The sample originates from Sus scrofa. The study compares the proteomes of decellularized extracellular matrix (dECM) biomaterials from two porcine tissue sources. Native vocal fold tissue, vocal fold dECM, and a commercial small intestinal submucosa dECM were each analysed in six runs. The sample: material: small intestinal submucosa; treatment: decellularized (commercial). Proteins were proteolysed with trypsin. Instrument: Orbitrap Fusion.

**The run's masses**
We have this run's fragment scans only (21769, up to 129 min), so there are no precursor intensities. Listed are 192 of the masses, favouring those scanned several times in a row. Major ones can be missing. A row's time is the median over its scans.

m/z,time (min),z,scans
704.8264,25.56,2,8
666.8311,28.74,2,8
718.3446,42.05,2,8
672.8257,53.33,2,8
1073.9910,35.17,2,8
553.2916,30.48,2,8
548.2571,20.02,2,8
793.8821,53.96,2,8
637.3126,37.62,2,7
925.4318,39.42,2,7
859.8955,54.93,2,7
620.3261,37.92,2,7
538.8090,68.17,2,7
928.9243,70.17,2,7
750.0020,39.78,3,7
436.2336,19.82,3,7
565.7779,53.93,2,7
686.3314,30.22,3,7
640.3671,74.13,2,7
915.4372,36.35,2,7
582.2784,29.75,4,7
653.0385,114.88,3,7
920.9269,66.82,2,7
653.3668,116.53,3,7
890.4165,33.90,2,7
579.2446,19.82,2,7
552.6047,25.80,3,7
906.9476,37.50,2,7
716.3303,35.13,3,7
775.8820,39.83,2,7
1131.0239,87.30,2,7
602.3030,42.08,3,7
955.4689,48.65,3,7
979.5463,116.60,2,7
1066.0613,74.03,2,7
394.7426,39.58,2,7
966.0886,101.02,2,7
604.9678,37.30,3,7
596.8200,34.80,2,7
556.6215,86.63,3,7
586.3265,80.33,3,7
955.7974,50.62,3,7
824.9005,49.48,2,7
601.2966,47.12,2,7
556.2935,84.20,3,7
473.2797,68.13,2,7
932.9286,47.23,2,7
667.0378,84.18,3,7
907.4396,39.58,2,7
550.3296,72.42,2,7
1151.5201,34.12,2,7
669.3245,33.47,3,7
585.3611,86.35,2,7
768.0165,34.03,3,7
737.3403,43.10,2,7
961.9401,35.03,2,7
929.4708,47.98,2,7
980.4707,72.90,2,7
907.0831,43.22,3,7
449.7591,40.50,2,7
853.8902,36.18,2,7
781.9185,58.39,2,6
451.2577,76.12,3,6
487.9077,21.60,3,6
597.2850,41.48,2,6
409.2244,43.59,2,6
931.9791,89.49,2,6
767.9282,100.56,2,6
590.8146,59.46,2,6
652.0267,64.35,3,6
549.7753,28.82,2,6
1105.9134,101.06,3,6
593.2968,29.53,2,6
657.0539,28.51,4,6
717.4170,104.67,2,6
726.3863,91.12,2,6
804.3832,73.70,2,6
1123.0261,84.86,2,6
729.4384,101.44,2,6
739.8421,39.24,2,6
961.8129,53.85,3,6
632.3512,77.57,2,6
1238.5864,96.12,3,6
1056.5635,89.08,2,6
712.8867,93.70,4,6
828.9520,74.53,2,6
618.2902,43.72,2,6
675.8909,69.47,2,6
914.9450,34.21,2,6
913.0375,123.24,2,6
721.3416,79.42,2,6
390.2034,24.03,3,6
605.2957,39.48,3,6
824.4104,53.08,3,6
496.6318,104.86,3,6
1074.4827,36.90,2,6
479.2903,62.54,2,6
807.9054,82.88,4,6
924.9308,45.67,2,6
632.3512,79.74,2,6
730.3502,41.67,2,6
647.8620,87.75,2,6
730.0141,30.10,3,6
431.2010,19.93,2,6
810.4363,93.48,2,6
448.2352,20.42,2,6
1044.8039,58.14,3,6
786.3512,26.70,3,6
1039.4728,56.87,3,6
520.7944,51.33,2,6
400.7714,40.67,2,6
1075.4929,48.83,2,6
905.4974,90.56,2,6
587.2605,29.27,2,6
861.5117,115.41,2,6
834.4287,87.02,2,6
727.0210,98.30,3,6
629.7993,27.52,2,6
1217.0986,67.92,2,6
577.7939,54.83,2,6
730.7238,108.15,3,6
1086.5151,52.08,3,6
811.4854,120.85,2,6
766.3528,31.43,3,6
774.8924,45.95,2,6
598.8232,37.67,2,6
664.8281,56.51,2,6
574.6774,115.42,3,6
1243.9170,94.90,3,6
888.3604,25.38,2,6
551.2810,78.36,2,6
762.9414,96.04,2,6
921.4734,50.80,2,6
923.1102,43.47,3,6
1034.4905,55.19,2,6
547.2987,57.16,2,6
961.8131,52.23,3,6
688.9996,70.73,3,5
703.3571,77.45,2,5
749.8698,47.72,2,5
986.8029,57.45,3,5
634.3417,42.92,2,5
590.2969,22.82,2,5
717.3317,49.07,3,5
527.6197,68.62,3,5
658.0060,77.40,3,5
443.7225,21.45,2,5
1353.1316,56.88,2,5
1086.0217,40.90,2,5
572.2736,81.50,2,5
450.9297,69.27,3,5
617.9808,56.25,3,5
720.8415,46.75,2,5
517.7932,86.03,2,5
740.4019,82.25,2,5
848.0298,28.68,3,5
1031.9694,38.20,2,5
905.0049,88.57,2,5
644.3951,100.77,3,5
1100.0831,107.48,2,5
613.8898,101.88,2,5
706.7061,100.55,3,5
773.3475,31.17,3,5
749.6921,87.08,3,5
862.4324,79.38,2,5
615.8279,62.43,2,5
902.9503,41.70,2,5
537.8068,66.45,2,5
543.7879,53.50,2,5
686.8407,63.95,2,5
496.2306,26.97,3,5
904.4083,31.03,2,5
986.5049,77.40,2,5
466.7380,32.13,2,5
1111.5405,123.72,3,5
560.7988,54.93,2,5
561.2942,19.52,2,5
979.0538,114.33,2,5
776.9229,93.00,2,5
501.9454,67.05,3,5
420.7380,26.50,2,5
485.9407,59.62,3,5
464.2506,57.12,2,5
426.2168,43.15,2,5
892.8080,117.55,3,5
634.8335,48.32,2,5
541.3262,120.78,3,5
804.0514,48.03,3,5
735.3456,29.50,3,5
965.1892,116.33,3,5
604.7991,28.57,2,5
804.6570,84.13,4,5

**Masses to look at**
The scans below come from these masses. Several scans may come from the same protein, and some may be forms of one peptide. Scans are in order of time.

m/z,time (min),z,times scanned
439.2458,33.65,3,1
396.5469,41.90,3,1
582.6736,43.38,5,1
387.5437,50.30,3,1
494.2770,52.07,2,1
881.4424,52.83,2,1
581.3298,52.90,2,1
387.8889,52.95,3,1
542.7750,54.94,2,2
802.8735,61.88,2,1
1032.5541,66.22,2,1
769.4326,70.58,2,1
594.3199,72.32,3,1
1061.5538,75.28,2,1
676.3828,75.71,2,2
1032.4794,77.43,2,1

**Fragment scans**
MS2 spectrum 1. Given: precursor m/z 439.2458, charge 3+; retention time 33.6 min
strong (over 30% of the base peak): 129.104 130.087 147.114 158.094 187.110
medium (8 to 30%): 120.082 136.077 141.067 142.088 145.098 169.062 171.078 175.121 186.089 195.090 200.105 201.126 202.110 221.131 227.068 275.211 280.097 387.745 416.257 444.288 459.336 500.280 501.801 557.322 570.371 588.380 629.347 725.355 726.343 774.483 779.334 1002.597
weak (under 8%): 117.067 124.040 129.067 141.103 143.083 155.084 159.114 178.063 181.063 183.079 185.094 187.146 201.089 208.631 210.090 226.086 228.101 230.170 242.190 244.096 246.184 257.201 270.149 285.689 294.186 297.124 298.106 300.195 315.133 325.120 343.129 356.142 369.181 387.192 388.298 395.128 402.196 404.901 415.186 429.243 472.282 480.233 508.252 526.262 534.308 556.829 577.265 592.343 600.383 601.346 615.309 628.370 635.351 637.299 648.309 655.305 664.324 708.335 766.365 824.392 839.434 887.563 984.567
Call: NAQDLK(cm)EAIKK
Assignment confidence: likely
Ion assignments: 129.104: y1-H2O, 130.087: y1-NH3, 147.114: y1, 158.094: a2, 169.062: b2-NH3, 186.089: b2, 230.170: y4 2+, 257.201: y2-H2O, 275.211: y2, 285.689: y5-H2O 2+, 297.124: b3-NH3, 315.133: int(AQD), 369.181: int(K(cm)EA-H2O), 387.192: int(K(cm)EA), 387.745: y6 2+, 388.298: y3, 429.243: int(LK(cm)E), 444.288: y7 2+, 459.336: y4, 500.280: int(LK(cm)EA), 501.801: y8 2+, 556.829: y9-H2O 2+, 557.322: y9-NH3 2+, 570.371: y5-H2O, 588.380: y5, 592.343: y10-H2O 2+, 601.346: y10 2+, 774.483: y6, 887.563: y7, 1002.597: y8

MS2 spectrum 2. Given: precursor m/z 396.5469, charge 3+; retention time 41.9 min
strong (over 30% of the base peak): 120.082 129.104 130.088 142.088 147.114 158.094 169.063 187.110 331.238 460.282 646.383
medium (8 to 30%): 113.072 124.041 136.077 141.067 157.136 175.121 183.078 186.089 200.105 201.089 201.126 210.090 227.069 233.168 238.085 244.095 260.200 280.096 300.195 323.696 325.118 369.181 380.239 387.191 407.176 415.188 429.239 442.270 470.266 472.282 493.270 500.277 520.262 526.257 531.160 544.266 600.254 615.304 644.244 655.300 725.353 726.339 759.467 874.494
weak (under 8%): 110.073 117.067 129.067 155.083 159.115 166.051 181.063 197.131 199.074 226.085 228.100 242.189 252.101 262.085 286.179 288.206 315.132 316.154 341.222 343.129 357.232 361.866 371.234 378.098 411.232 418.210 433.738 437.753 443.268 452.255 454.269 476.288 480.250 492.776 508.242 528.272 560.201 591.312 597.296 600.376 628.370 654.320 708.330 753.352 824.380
Call: NAQDLK(cm)EAIK
Assignment confidence: likely
Ion assignments: 129.104: y1-H2O, 130.088: y1-NH3, 147.114: y1, 158.094: a2, 169.063: b2-NH3, 186.089: b2, 242.189: y2-H2O, 260.200: y2, 315.132: int(AQD), 323.696: y5 2+, 331.238: y3, 369.181: int(K(cm)EA-H2O), 371.234: y6-H2O 2+, 380.239: y6 2+, 387.191: int(K(cm)EA), 429.239: y7-NH3 2+, 437.753: y7 2+, 442.270: y4-H2O, 460.282: y4, 492.776: y8-H2O 2+, 493.270: y8-NH3 2+, 500.277: int(LK(cm)EA), 544.266: int(DLK(cm)E), 628.370: y5-H2O, 646.383: y5, 759.467: y6, 874.494: y7

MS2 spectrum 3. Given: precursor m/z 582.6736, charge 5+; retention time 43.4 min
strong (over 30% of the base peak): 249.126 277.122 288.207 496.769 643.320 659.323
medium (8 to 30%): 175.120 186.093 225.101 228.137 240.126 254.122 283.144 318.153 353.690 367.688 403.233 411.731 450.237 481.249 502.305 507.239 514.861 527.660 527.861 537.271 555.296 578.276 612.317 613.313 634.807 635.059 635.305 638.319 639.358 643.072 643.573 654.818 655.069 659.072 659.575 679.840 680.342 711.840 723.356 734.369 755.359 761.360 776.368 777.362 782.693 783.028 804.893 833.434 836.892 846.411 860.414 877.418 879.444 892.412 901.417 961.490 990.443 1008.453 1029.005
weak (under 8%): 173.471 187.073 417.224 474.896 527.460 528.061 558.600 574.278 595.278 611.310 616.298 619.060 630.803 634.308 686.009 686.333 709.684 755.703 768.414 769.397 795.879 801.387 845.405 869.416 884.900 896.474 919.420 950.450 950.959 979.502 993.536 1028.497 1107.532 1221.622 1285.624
Call: FEPGQSHAGVVQYSHNQM(ox)QEHVDLR
Assignment confidence: near certain
Ion assignments: 175.120: y1, 228.137: int(AGV), 249.126: a2, 277.122: b2, 283.144: int(PGQ), 288.207: y2, 403.233: y3, 474.896: y11 3+, 502.305: y4, 507.239: int(PGQSH), 527.460: y23 5+, 527.660: y23 5+ M+1, 527.861: y23 5+ M+2, 528.061: y23 5+ M+3, 578.276: int(PGQSHA), 611.310: y10-CH4SO 2+, 634.308: y10-H2O 2+, 634.807: y10-NH3 2+, 639.358: y5, 643.320: y10 2+, 679.840: y11-CH4SO 2+, 680.342: y11-CH4SO 2+ M+1, 686.009: y17 3+, 709.684: y18 3+, 711.840: y11 2+, 723.356: y12-CH4SO 2+, 755.359: y12 2+, 768.414: y6, 804.893: y13-CH4SO 2+, 836.892: y13 2+, 879.444: y7-NH3, 892.412: y14-NH3 2+, 896.474: y7, 950.450: y15 2+, 950.959: y15 2+ M+1, 979.502: y8-CH4SO, 1028.497: y17 2+, 1029.005: y17 2+ M+1, 1285.624: y10

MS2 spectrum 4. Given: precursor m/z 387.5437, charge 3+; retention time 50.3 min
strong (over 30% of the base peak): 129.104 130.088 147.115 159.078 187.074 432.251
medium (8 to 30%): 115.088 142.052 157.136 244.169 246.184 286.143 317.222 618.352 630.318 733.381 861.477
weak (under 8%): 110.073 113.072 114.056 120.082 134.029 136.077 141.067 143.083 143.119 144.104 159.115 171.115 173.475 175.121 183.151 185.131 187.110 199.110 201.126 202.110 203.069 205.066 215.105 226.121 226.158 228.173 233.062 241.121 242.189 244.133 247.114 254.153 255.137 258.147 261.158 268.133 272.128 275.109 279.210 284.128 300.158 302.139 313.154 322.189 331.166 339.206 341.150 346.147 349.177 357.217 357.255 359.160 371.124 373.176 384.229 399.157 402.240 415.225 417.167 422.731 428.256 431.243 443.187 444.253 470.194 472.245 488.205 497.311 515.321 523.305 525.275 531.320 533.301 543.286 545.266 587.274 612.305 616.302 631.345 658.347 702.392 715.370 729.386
Call: DALKDSVDAVK
Assignment confidence: near certain
Ion assignments: 129.104: y1-H2O, 130.088: y1-NH3, 143.119: int(AV-CO), 147.115: y1, 157.136: int(AL-CO), 159.078: a2, 159.115: y3 2+, 171.115: int(AV), 185.131: int(AL), 187.074: b2, 187.110: int(SV), 203.069: int(DS), 215.105: int(VD), 228.173: y2-H2O, 242.189: int(LK), 244.133: int(KD), 246.184: y2, 284.128: int(DSV-H2O), 286.143: int(VDA), 300.158: b3, 302.139: int(DSV), 313.154: int(KDS-H2O), 317.222: y3, 331.166: int(KDS), 357.217: int(LKD), 373.176: int(SVDA), 415.225: y4-NH3, 417.167: int(DSVD), 422.731: y8-NH3 2+, 428.256: b4, 431.243: y8 2+, 432.251: y4, 444.253: int(LKDS), 523.305: y10 2+, 525.275: b5-H2O, 531.320: y5, 543.286: b5, 612.305: b6-H2O, 618.352: y6, 630.318: b6, 715.370: y7-H2O, 729.386: b7, 733.381: y7, 861.477: y8

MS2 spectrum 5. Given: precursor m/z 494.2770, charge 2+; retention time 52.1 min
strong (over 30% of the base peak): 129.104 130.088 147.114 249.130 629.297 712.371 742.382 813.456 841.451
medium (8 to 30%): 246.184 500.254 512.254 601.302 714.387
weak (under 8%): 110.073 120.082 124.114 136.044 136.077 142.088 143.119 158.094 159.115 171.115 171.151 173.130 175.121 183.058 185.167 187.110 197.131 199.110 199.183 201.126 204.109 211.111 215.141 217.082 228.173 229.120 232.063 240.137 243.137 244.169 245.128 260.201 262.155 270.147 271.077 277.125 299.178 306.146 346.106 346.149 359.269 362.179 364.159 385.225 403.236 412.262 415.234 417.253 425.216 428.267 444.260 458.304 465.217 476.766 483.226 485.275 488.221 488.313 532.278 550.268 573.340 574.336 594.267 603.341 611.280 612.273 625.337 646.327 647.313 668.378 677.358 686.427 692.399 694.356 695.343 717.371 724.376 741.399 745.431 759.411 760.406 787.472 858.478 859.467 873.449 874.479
Call: (fo)-LSRDELVK
Assignment confidence: likely
Not ruled out: LS(fo)RDELVK - long shot
Ion assignments for the first candidate: 129.104: y1-H2O, 130.088: y1-NH3, 142.088: b1, 147.114: y1, 201.126: a2, 211.111: b2-H2O, 215.141: int(EL-CO), 228.173: y2-H2O, 229.120: b2, 243.137: int(EL), 246.184: y2, 306.146: b5-H2O 2+, 359.269: y3, 385.225: b3, 483.226: b4-NH3, 485.275: precursor-H2O 2+, 488.313: y4, 500.254: b4, 601.302: a5, 603.341: y5, 611.280: b5-H2O, 612.273: b5-NH3, 629.297: b5, 714.387: a6, 724.376: b6-H2O, 742.382: b6, 813.456: a7, 841.451: b7

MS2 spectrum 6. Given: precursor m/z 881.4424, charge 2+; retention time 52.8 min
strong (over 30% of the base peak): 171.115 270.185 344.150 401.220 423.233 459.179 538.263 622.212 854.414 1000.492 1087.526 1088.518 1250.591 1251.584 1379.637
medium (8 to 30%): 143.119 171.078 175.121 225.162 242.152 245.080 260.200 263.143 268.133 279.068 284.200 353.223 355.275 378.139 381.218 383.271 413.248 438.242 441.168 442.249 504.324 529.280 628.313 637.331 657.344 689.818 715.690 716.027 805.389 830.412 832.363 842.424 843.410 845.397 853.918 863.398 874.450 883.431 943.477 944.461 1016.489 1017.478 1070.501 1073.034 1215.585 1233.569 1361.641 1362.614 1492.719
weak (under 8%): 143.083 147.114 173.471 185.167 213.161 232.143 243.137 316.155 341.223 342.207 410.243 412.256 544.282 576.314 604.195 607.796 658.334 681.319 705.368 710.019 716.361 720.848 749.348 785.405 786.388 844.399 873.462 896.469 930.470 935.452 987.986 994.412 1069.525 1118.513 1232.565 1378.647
Call: VAVLQ(deam)YSGTGQQQPER
Assignment confidence: very likely
Ion assignments: 143.119: a2, 171.115: b2, 175.121: y1, 185.167: int(VL-CO), 213.161: int(VL), 243.137: int(LQ(deam)), 270.185: b3, 284.200: int(AVL), 342.207: int(VLQ(deam)), 355.275: a4, 383.271: b4, 401.220: y3, 413.248: int(AVLQ(deam)), 529.280: y4, 657.344: y5, 681.319: y12-H2O 2+, 785.405: y6, 842.424: y7, 943.477: y8, 1000.492: y9, 1069.525: y10-H2O, 1070.501: y10-NH3, 1087.526: y10, 1233.569: y11-NH3, 1250.591: y11, 1251.584: y11 M+1, 1362.614: y12-NH3, 1379.637: y12, 1492.719: y13

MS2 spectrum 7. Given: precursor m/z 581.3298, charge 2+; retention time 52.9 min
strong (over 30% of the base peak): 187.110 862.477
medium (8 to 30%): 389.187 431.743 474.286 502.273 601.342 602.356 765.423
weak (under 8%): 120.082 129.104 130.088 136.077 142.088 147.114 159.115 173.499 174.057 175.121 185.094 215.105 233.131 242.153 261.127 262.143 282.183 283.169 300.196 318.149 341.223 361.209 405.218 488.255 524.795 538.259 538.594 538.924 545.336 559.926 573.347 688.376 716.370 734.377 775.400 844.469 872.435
Call: LK(cm)PYGALVDK
Assignment confidence: likely
Ion assignments: 129.104: y1-H2O, 130.088: y1-NH3, 136.077: imm. Y, 147.114: y1, 187.110: int(VD-CO), 215.105: int(VD), 233.131: int(PY-CO), 242.153: int(GAL), 261.127: int(PY), 262.143: y2, 282.183: b2-H2O, 283.169: b2-NH3, 300.196: b2, 318.149: int(PYG), 341.223: int(GALV), 361.209: y3, 389.187: int(PYGA), 405.218: int(YGAL), 431.743: y8 2+, 502.273: int(PYGAL), 524.795: y9 2+, 545.336: y5, 601.342: int(PYGALV), 602.356: y6, 688.376: b6, 765.423: y7, 844.469: y8-H2O, 862.477: y8

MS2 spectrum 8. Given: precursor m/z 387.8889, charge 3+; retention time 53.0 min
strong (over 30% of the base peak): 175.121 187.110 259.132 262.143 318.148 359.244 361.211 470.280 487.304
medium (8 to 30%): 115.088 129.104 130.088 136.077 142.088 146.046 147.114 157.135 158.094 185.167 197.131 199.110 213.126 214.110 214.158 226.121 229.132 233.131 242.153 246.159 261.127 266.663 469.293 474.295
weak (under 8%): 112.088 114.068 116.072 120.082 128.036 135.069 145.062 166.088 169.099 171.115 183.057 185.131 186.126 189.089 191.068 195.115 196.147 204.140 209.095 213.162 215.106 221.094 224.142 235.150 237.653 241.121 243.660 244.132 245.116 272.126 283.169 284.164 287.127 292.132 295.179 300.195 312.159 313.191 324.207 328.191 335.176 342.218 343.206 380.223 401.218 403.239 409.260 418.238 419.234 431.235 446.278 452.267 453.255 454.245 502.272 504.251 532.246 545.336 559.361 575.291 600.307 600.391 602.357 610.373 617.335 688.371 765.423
Call: LK(cm)PYGALVDK
Assignment confidence: likely
Ion assignments: 129.104: y1-H2O, 130.088: y1-NH3, 136.077: imm. Y, 142.088: b2-NH3 2+, 147.114: y1, 237.653: y4 2+, 242.153: int(GAL), 244.132: y2-H2O, 245.116: y2-NH3, 262.143: y2, 283.169: b2-NH3, 292.132: int(YGA), 300.195: b2, 318.148: int(PYG), 328.191: int(LVD), 343.206: y3-H2O, 361.211: y3, 380.223: b3-NH3, 474.295: y4, 502.272: int(PYGAL), 504.251: int(K(cm)PYG), 545.336: y5, 600.307: b5-NH3, 602.357: y6, 617.335: b5, 688.371: b6, 765.423: y7

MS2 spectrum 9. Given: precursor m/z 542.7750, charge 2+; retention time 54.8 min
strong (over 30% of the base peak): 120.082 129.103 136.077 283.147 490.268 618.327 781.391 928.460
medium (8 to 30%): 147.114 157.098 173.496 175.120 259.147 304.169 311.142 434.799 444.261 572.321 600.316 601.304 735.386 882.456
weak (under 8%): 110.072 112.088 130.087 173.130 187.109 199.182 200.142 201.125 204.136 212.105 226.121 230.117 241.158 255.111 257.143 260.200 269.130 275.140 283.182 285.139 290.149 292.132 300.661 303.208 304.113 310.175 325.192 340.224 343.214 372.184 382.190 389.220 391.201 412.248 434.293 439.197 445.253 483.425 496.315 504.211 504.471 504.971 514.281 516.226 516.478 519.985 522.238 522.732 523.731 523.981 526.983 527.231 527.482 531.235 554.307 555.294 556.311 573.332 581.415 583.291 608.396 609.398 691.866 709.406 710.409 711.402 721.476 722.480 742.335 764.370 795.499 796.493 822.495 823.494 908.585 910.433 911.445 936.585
Call: GVFYQTVS(fo)R
Assignment confidence: very likely
Ion assignments: 112.088: imm. R-NH3, 120.082: imm. F, 129.103: a2, 136.077: imm. Y, 157.098: b2, 173.130: int(TV-CO), 175.120: y1, 201.125: int(TV), 212.105: int(QT-H2O), 230.117: int(QT), 283.147: int(FY-CO), 290.149: y2, 292.132: int(YQ), 300.661: y5-H2O 2+, 304.169: b3, 311.142: int(FY), 382.190: y6-H2O 2+, 389.220: y3, 391.201: y6 2+, 490.268: y4, 600.316: y5-H2O, 601.304: y5-NH3, 618.327: y5, 764.370: y6-NH3, 781.391: y6, 910.433: b8, 911.445: y7-NH3, 928.460: y7

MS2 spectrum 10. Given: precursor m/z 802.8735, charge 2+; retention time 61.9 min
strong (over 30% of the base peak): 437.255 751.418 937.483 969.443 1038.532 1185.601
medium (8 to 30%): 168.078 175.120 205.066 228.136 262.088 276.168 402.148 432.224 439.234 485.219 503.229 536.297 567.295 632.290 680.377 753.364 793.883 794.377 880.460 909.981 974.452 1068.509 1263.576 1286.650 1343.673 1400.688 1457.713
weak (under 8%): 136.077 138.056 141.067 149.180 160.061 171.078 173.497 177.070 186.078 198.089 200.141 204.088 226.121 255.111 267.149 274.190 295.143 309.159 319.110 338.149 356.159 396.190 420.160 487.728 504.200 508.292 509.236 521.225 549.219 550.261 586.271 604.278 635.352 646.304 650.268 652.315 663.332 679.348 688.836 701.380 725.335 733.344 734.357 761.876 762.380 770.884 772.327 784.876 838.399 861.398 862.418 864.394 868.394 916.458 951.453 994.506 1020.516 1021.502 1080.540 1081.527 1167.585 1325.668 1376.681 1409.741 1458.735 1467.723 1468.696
Call: M(ox)GGGTFTGEALQYTR
Assignment confidence: near certain
Ion assignments: 136.077: imm. Y, 141.067: b2-CH4SO, 175.120: y1, 177.070: a2, 198.089: b3-CH4SO, 205.066: b2, 255.111: b4-CH4SO, 262.088: b3, 276.168: y2, 319.110: b4, 356.159: b5-CH4SO, 402.148: b5-H2O, 420.160: b5, 432.224: y7-NH3 2+, 439.234: y3, 503.229: b6-CH4SO, 549.219: b6-H2O, 550.261: y4-NH3, 567.295: y4, 604.278: b7-CH4SO, 650.268: b7-H2O, 663.332: y12-H2O 2+, 680.377: y5, 751.418: y6, 770.884: precursor-CH4SO 2+, 880.460: y7, 937.483: y8, 1020.516: y9-H2O, 1021.502: y9-NH3, 1038.532: y9, 1167.585: y10-H2O, 1185.601: y10, 1286.650: y11, 1325.668: y12-H2O, 1343.673: y12, 1400.688: y13, 1457.713: y14

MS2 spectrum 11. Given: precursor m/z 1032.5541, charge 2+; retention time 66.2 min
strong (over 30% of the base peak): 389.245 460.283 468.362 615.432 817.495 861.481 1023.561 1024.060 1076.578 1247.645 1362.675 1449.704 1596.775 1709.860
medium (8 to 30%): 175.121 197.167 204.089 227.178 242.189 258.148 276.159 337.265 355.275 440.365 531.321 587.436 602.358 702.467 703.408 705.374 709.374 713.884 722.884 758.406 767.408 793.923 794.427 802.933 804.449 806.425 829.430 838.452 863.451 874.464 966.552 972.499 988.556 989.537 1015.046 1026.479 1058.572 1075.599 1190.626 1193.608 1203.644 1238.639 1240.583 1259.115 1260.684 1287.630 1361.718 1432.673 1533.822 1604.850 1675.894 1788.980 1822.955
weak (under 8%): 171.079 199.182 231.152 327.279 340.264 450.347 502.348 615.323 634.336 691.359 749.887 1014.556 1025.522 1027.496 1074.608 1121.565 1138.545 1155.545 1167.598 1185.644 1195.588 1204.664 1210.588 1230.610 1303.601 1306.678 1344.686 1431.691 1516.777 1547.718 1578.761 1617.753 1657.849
Call: KLLLFSDGNSQGTTAAAIEK
Assignment confidence: near certain
Ion assignments: 199.182: int(LL-CO), 227.178: int(LL), 242.189: b2, 258.148: y2-H2O, 276.159: y2, 327.279: a3, 337.265: b3-H2O, 340.264: int(LLL), 355.275: b3, 389.245: y3, 440.365: a4, 450.347: b4-H2O, 460.283: y4, 468.362: b4, 531.321: y5, 587.436: a5, 602.358: y6, 615.323: y13-H2O 2+, 615.432: b5, 702.467: b6, 703.408: y7, 722.884: b14-H2O 2+, 758.406: b15-H2O 2+, 767.408: b15 2+, 793.923: b16-H2O 2+, 794.427: b16-NH3 2+, 802.933: b16 2+, 804.449: y8, 817.495: b7, 829.430: b17-H2O 2+, 838.452: b17 2+, 861.481: y9, 972.499: y10-NH3, 988.556: b9, 989.537: y10, 1023.561: precursor-H2O 2+, 1024.060: precursor-NH3 2+, 1058.572: b10-NH3, 1075.599: b10, 1076.578: y11, 1185.644: b11-H2O, 1190.626: y12, 1203.644: b11, 1230.610: y13-NH3, 1247.645: y13, 1260.684: b12, 1344.686: b13-NH3, 1361.718: b13, 1362.675: y14, 1431.691: y15-H2O, 1432.673: y15-NH3, 1449.704: y15, 1516.777: b15-NH3, 1533.822: b15, 1578.761: y16-H2O, 1596.775: y16, 1604.850: b16, 1657.849: b17-H2O, 1675.894: b17, 1709.860: y17, 1788.980: b18, 1822.955: y18

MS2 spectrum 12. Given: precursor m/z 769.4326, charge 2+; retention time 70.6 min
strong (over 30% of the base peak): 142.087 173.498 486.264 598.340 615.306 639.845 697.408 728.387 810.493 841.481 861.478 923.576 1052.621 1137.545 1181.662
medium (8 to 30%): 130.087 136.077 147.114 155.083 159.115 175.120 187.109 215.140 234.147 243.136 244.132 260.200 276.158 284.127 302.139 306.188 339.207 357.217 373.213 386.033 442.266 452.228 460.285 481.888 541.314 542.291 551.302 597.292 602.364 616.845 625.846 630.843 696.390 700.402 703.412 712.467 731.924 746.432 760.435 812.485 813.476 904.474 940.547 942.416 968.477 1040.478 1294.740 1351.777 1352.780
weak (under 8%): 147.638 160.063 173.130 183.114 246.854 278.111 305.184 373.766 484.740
Call: K(cm)GLEELLVGGSHLK
Assignment confidence: likely
Ion assignments: 130.087: y1-NH3, 147.114: y1, 159.115: a1, 215.140: int(LE-CO), 243.136: int(LE), 244.132: b2, 260.200: y2, 339.207: b3-H2O, 357.217: b3, 486.264: b4, 541.314: y5, 597.292: b5-H2O, 598.340: y6, 615.306: b5, 630.843: b12-H2O 2+, 639.845: b12 2+, 696.390: b13 2+, 697.408: y7, 728.387: b6, 760.435: precursor-H2O 2+, 810.493: y8, 813.476: a7, 841.481: b7, 923.576: y9, 940.547: b8, 1052.621: y10, 1181.662: y11, 1294.740: y12, 1351.777: y13, 1352.780: y13 M+1

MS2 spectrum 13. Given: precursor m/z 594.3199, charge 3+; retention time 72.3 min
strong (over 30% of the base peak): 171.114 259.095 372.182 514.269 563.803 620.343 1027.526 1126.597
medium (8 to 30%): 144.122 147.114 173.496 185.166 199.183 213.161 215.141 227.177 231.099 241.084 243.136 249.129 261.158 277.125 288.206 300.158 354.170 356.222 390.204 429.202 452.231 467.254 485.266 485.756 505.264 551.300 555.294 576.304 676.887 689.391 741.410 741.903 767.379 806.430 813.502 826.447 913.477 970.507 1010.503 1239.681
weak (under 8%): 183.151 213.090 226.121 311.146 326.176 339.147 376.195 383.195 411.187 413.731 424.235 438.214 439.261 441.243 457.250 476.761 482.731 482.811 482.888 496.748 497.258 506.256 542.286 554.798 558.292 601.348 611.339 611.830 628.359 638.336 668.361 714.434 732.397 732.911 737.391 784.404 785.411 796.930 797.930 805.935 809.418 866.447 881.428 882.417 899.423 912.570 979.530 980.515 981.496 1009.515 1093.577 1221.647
Call: GLEELLVGGSHLK(cm)ENK
Assignment confidence: likely
Ion assignments: 147.114: y1, 171.114: b2, 185.166: int(LV-CO), 199.183: int(LL-CO), 213.161: int(LV), 215.141: int(LE-CO), 227.177: int(LL), 231.099: int(EE-CO), 241.084: int(EE-H2O), 243.136: int(LE), 259.095: int(EE), 261.158: y2, 300.158: b3, 339.147: int(GGSH), 354.170: int(LEE-H2O), 356.222: int(ELL), 372.182: int(LEE), 390.204: y3, 411.187: b4-H2O, 413.731: y6 2+, 429.202: b4, 457.250: y7 2+, 485.266: int(LEEL), 485.756: y8 2+, 505.264: y9-H2O 2+, 514.269: y9 2+, 542.286: b5, 554.798: y10-H2O 2+, 555.294: y10-NH3 2+, 558.292: y4-H2O, 563.803: y10 2+, 576.304: y4, 611.339: y11-H2O 2+, 611.830: y11-NH3 2+, 620.343: y11 2+, 676.887: y12 2+, 689.391: y5, 732.397: y13-H2O 2+, 741.410: y13 2+, 796.930: y14-H2O 2+, 805.935: y14 2+, 809.418: y6-NH3, 826.447: y6, 913.477: y7, 970.507: y8, 1009.515: y9-H2O, 1010.503: y9-NH3, 1027.526: y9, 1126.597: y10, 1239.681: y11

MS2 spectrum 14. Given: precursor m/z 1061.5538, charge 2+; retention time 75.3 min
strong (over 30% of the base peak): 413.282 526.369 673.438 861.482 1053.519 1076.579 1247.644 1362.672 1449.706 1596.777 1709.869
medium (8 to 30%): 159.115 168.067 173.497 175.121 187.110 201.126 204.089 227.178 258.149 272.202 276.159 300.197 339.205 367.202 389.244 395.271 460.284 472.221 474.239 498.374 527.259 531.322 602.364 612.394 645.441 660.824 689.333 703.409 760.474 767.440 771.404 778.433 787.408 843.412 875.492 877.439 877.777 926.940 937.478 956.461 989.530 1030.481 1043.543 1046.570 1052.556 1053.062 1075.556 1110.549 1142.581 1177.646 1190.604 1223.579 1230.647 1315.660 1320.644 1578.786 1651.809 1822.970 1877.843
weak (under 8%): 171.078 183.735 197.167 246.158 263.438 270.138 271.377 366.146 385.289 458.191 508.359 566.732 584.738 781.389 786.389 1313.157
Compared with scan 11, the neutral mass is about 58.00 Da heavier. The peaks in common include that scan's y7, y9, y11, y13, y14, y15, y16 and y17. Shifted by that mass: that scan's b2 to 300.197, b3 to 413.282, b4 to 526.369, b5 to 673.438, b6 to 760.474.
Call: K(cm)LLLFSDGNSQGTTAAAIEK
Assignment confidence: likely
Ion assignments: 159.115: a1, 227.178: int(LL), 258.149: y2-H2O, 272.202: a2, 276.159: y2, 300.197: b2, 385.289: a3, 389.244: y3, 395.271: b3-H2O, 413.282: b3, 460.284: y4, 498.374: a4, 508.359: b4-H2O, 526.369: b4, 531.322: y5, 602.364: y6, 645.441: a5, 673.438: b5, 703.409: y7, 760.474: b6, 787.408: b15-H2O 2+, 861.482: y9, 1046.570: b9, 1053.062: precursor-NH3 2+, 1076.579: y11, 1247.644: y13, 1362.672: y14, 1449.706: y15, 1596.777: y16, 1709.869: y17

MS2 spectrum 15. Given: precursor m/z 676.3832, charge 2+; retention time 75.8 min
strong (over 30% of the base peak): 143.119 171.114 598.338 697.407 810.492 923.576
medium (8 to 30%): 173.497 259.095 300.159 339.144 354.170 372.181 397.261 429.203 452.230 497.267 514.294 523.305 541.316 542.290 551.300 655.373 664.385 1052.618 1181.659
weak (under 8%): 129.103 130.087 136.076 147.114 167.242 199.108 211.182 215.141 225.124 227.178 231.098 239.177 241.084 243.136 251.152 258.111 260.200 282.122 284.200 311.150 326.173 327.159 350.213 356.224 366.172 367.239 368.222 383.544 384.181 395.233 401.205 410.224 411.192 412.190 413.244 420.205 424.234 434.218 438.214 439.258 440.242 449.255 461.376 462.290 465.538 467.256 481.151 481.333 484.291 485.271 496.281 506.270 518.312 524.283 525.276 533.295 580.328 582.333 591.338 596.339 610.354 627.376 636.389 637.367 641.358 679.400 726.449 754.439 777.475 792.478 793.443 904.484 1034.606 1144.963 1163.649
Call: GLEELLVGGSHLK
Assignment confidence: near certain
Ion assignments: 129.103: y1-H2O, 130.087: y1-NH3, 143.119: a2, 147.114: y1, 171.114: b2, 215.141: int(LE-CO), 225.124: int(LE-H2O), 227.178: int(LL), 231.098: int(EE-CO), 241.084: int(EE-H2O), 243.136: int(LE), 251.152: int(HL), 259.095: int(EE), 260.200: y2, 282.122: int(GSH), 300.159: b3, 339.144: int(GGSH), 354.170: int(LEE-H2O), 356.224: int(ELL), 372.181: int(LEE), 397.261: y3, 401.205: a4, 411.192: b4-H2O, 429.203: b4, 462.290: y9 2+, 484.291: y4, 514.294: a5, 523.305: y5-H2O, 524.283: y5-NH3, 541.316: y5, 542.290: b5, 580.328: y6-H2O, 582.333: y11-H2O 2+, 591.338: y11 2+, 598.338: y6, 627.376: a6, 637.367: b6-H2O, 655.373: b6, 679.400: y7-H2O, 697.407: y7, 726.449: a7, 754.439: b7, 792.478: y8-H2O, 793.443: b8-H2O, 810.492: y8, 923.576: y9, 1034.606: y10-H2O, 1052.618: y10, 1163.649: y11-H2O, 1181.659: y11

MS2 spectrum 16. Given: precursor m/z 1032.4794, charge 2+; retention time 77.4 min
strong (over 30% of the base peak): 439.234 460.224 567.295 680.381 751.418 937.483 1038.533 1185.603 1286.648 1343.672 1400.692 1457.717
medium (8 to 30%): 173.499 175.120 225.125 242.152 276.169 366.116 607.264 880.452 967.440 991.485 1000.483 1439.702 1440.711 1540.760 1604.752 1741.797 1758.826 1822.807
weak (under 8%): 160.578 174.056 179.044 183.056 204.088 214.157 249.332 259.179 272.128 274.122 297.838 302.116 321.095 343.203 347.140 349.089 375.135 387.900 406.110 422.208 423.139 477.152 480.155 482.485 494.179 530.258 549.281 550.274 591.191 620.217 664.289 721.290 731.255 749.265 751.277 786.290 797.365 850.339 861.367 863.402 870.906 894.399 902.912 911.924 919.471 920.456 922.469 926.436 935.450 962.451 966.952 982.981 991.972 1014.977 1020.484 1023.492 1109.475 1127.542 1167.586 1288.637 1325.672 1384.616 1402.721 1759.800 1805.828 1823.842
Against scan 10, this peptide measures about 459.21 Da heavier. Shared peaks include that scan's y7, y8, y9, y10, y11, y12, y13 and y14. Shifted by that mass: scan 10's b2 to 664.289 (b5 here).
Call: LQW(diox)M(ox)GGGTFTGEALQYTR
Assignment confidence: very likely
Ion assignments: 175.120: y1, 214.157: a2, 225.125: b2-NH3, 242.152: b2, 276.169: y2, 347.140: int(QW(diox)), 366.116: int(W(diox)M(ox)), 422.208: y3-NH3, 423.139: int(W(diox)M(ox)G), 439.234: y3, 460.224: b3, 549.281: y4-H2O, 567.295: y4, 607.264: b4, 664.289: b5, 680.381: y5, 751.418: y6, 861.367: b8-H2O, 880.452: y7, 902.912: y16-H2O 2+, 911.924: y16 2+, 919.471: y8-H2O, 920.456: y8-NH3, 937.483: y8, 962.451: b9-CH4SO, 967.440: y17-NH3 2+, 1000.483: precursor-CH4SO 2+, 1023.492: precursor-H2O 2+, 1038.533: y9, 1109.475: b10-H2O, 1167.586: y10-H2O, 1185.603: y10, 1286.648: y11, 1325.672: y12-H2O, 1343.672: y12, 1400.692: y13, 1439.702: y14-H2O, 1440.711: y14-H2O M+1, 1457.717: y14, 1540.760: y15-CH4SO, 1604.752: y15, 1758.826: y16-CH4SO, 1822.807: y16

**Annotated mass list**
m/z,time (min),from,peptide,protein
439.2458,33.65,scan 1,NAQDLK(cm)EAIKK (uncertain),"Collagen alpha-1(VI) chain (A0A480QX91), if the peptide is right"
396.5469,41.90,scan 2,NAQDLK(cm)EAIK (uncertain),"Collagen alpha-1(VI) chain (A0A480QX91), if the peptide is right"
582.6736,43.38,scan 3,FEPGQSHAGVVQYSHNQM(ox)QEHVDLR,Collagen alpha-1(VI) chain (A0A480QX91)
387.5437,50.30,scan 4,DALKDSVDAVK,Collagen alpha-1(VI) chain (A0A480QX91)
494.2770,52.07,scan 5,(fo)-LSRDELVK (site uncertain),Collagen alpha-1(VI) chain (A0A480QX91)
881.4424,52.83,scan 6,VAVLQ(deam)YSGTGQQQPER,Collagen alpha-1(VI) chain (A0A480QX91)
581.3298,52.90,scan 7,LK(cm)PYGALVDK (uncertain),"Collagen alpha-1(VI) chain (A0A480QX91), if the peptide is right"
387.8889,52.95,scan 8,LK(cm)PYGALVDK (uncertain),"Collagen alpha-1(VI) chain (A0A480QX91), if the peptide is right"
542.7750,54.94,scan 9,GVFYQTVS(fo)R,Collagen alpha-1(VI) chain (A0A480QX91)
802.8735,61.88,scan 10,M(ox)GGGTFTGEALQYTR,Collagen alpha-1(VI) chain (A0A480QX91)
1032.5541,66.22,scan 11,KLLLFSDGNSQGTTAAAIEK,Collagen alpha-1(VI) chain (A0A480QX91)
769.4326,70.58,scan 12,K(cm)GLEELLVGGSHLK (uncertain),"Collagen alpha-1(VI) chain (A0A480QX91), if the peptide is right"
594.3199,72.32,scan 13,GLEELLVGGSHLK(cm)ENK (uncertain),"Collagen alpha-1(VI) chain (A0A480QX91), if the peptide is right"
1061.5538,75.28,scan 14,K(cm)LLLFSDGNSQGTTAAAIEK (uncertain),"Collagen alpha-1(VI) chain (A0A480QX91), if the peptide is right"
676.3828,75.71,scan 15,GLEELLVGGSHLK,Collagen alpha-1(VI) chain (A0A480QX91)
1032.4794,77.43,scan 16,LQW(diox)M(ox)GGGTFTGEALQYTR,Collagen alpha-1(VI) chain (A0A480QX91)

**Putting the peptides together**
- Scans 3, 4, 5, 6, 9, 10, 11, 15 and 16: 9 peptides of Collagen alpha-1(VI) chain (A0A480QX91). These scans cover residues 111-121, 136-148, 767-799, 816-833, 994-1009, 1059-1078 and 1136-1144 of its 1149 residues. Scans 1, 2, 7, 8, 12, 13 and 14 may belong here too.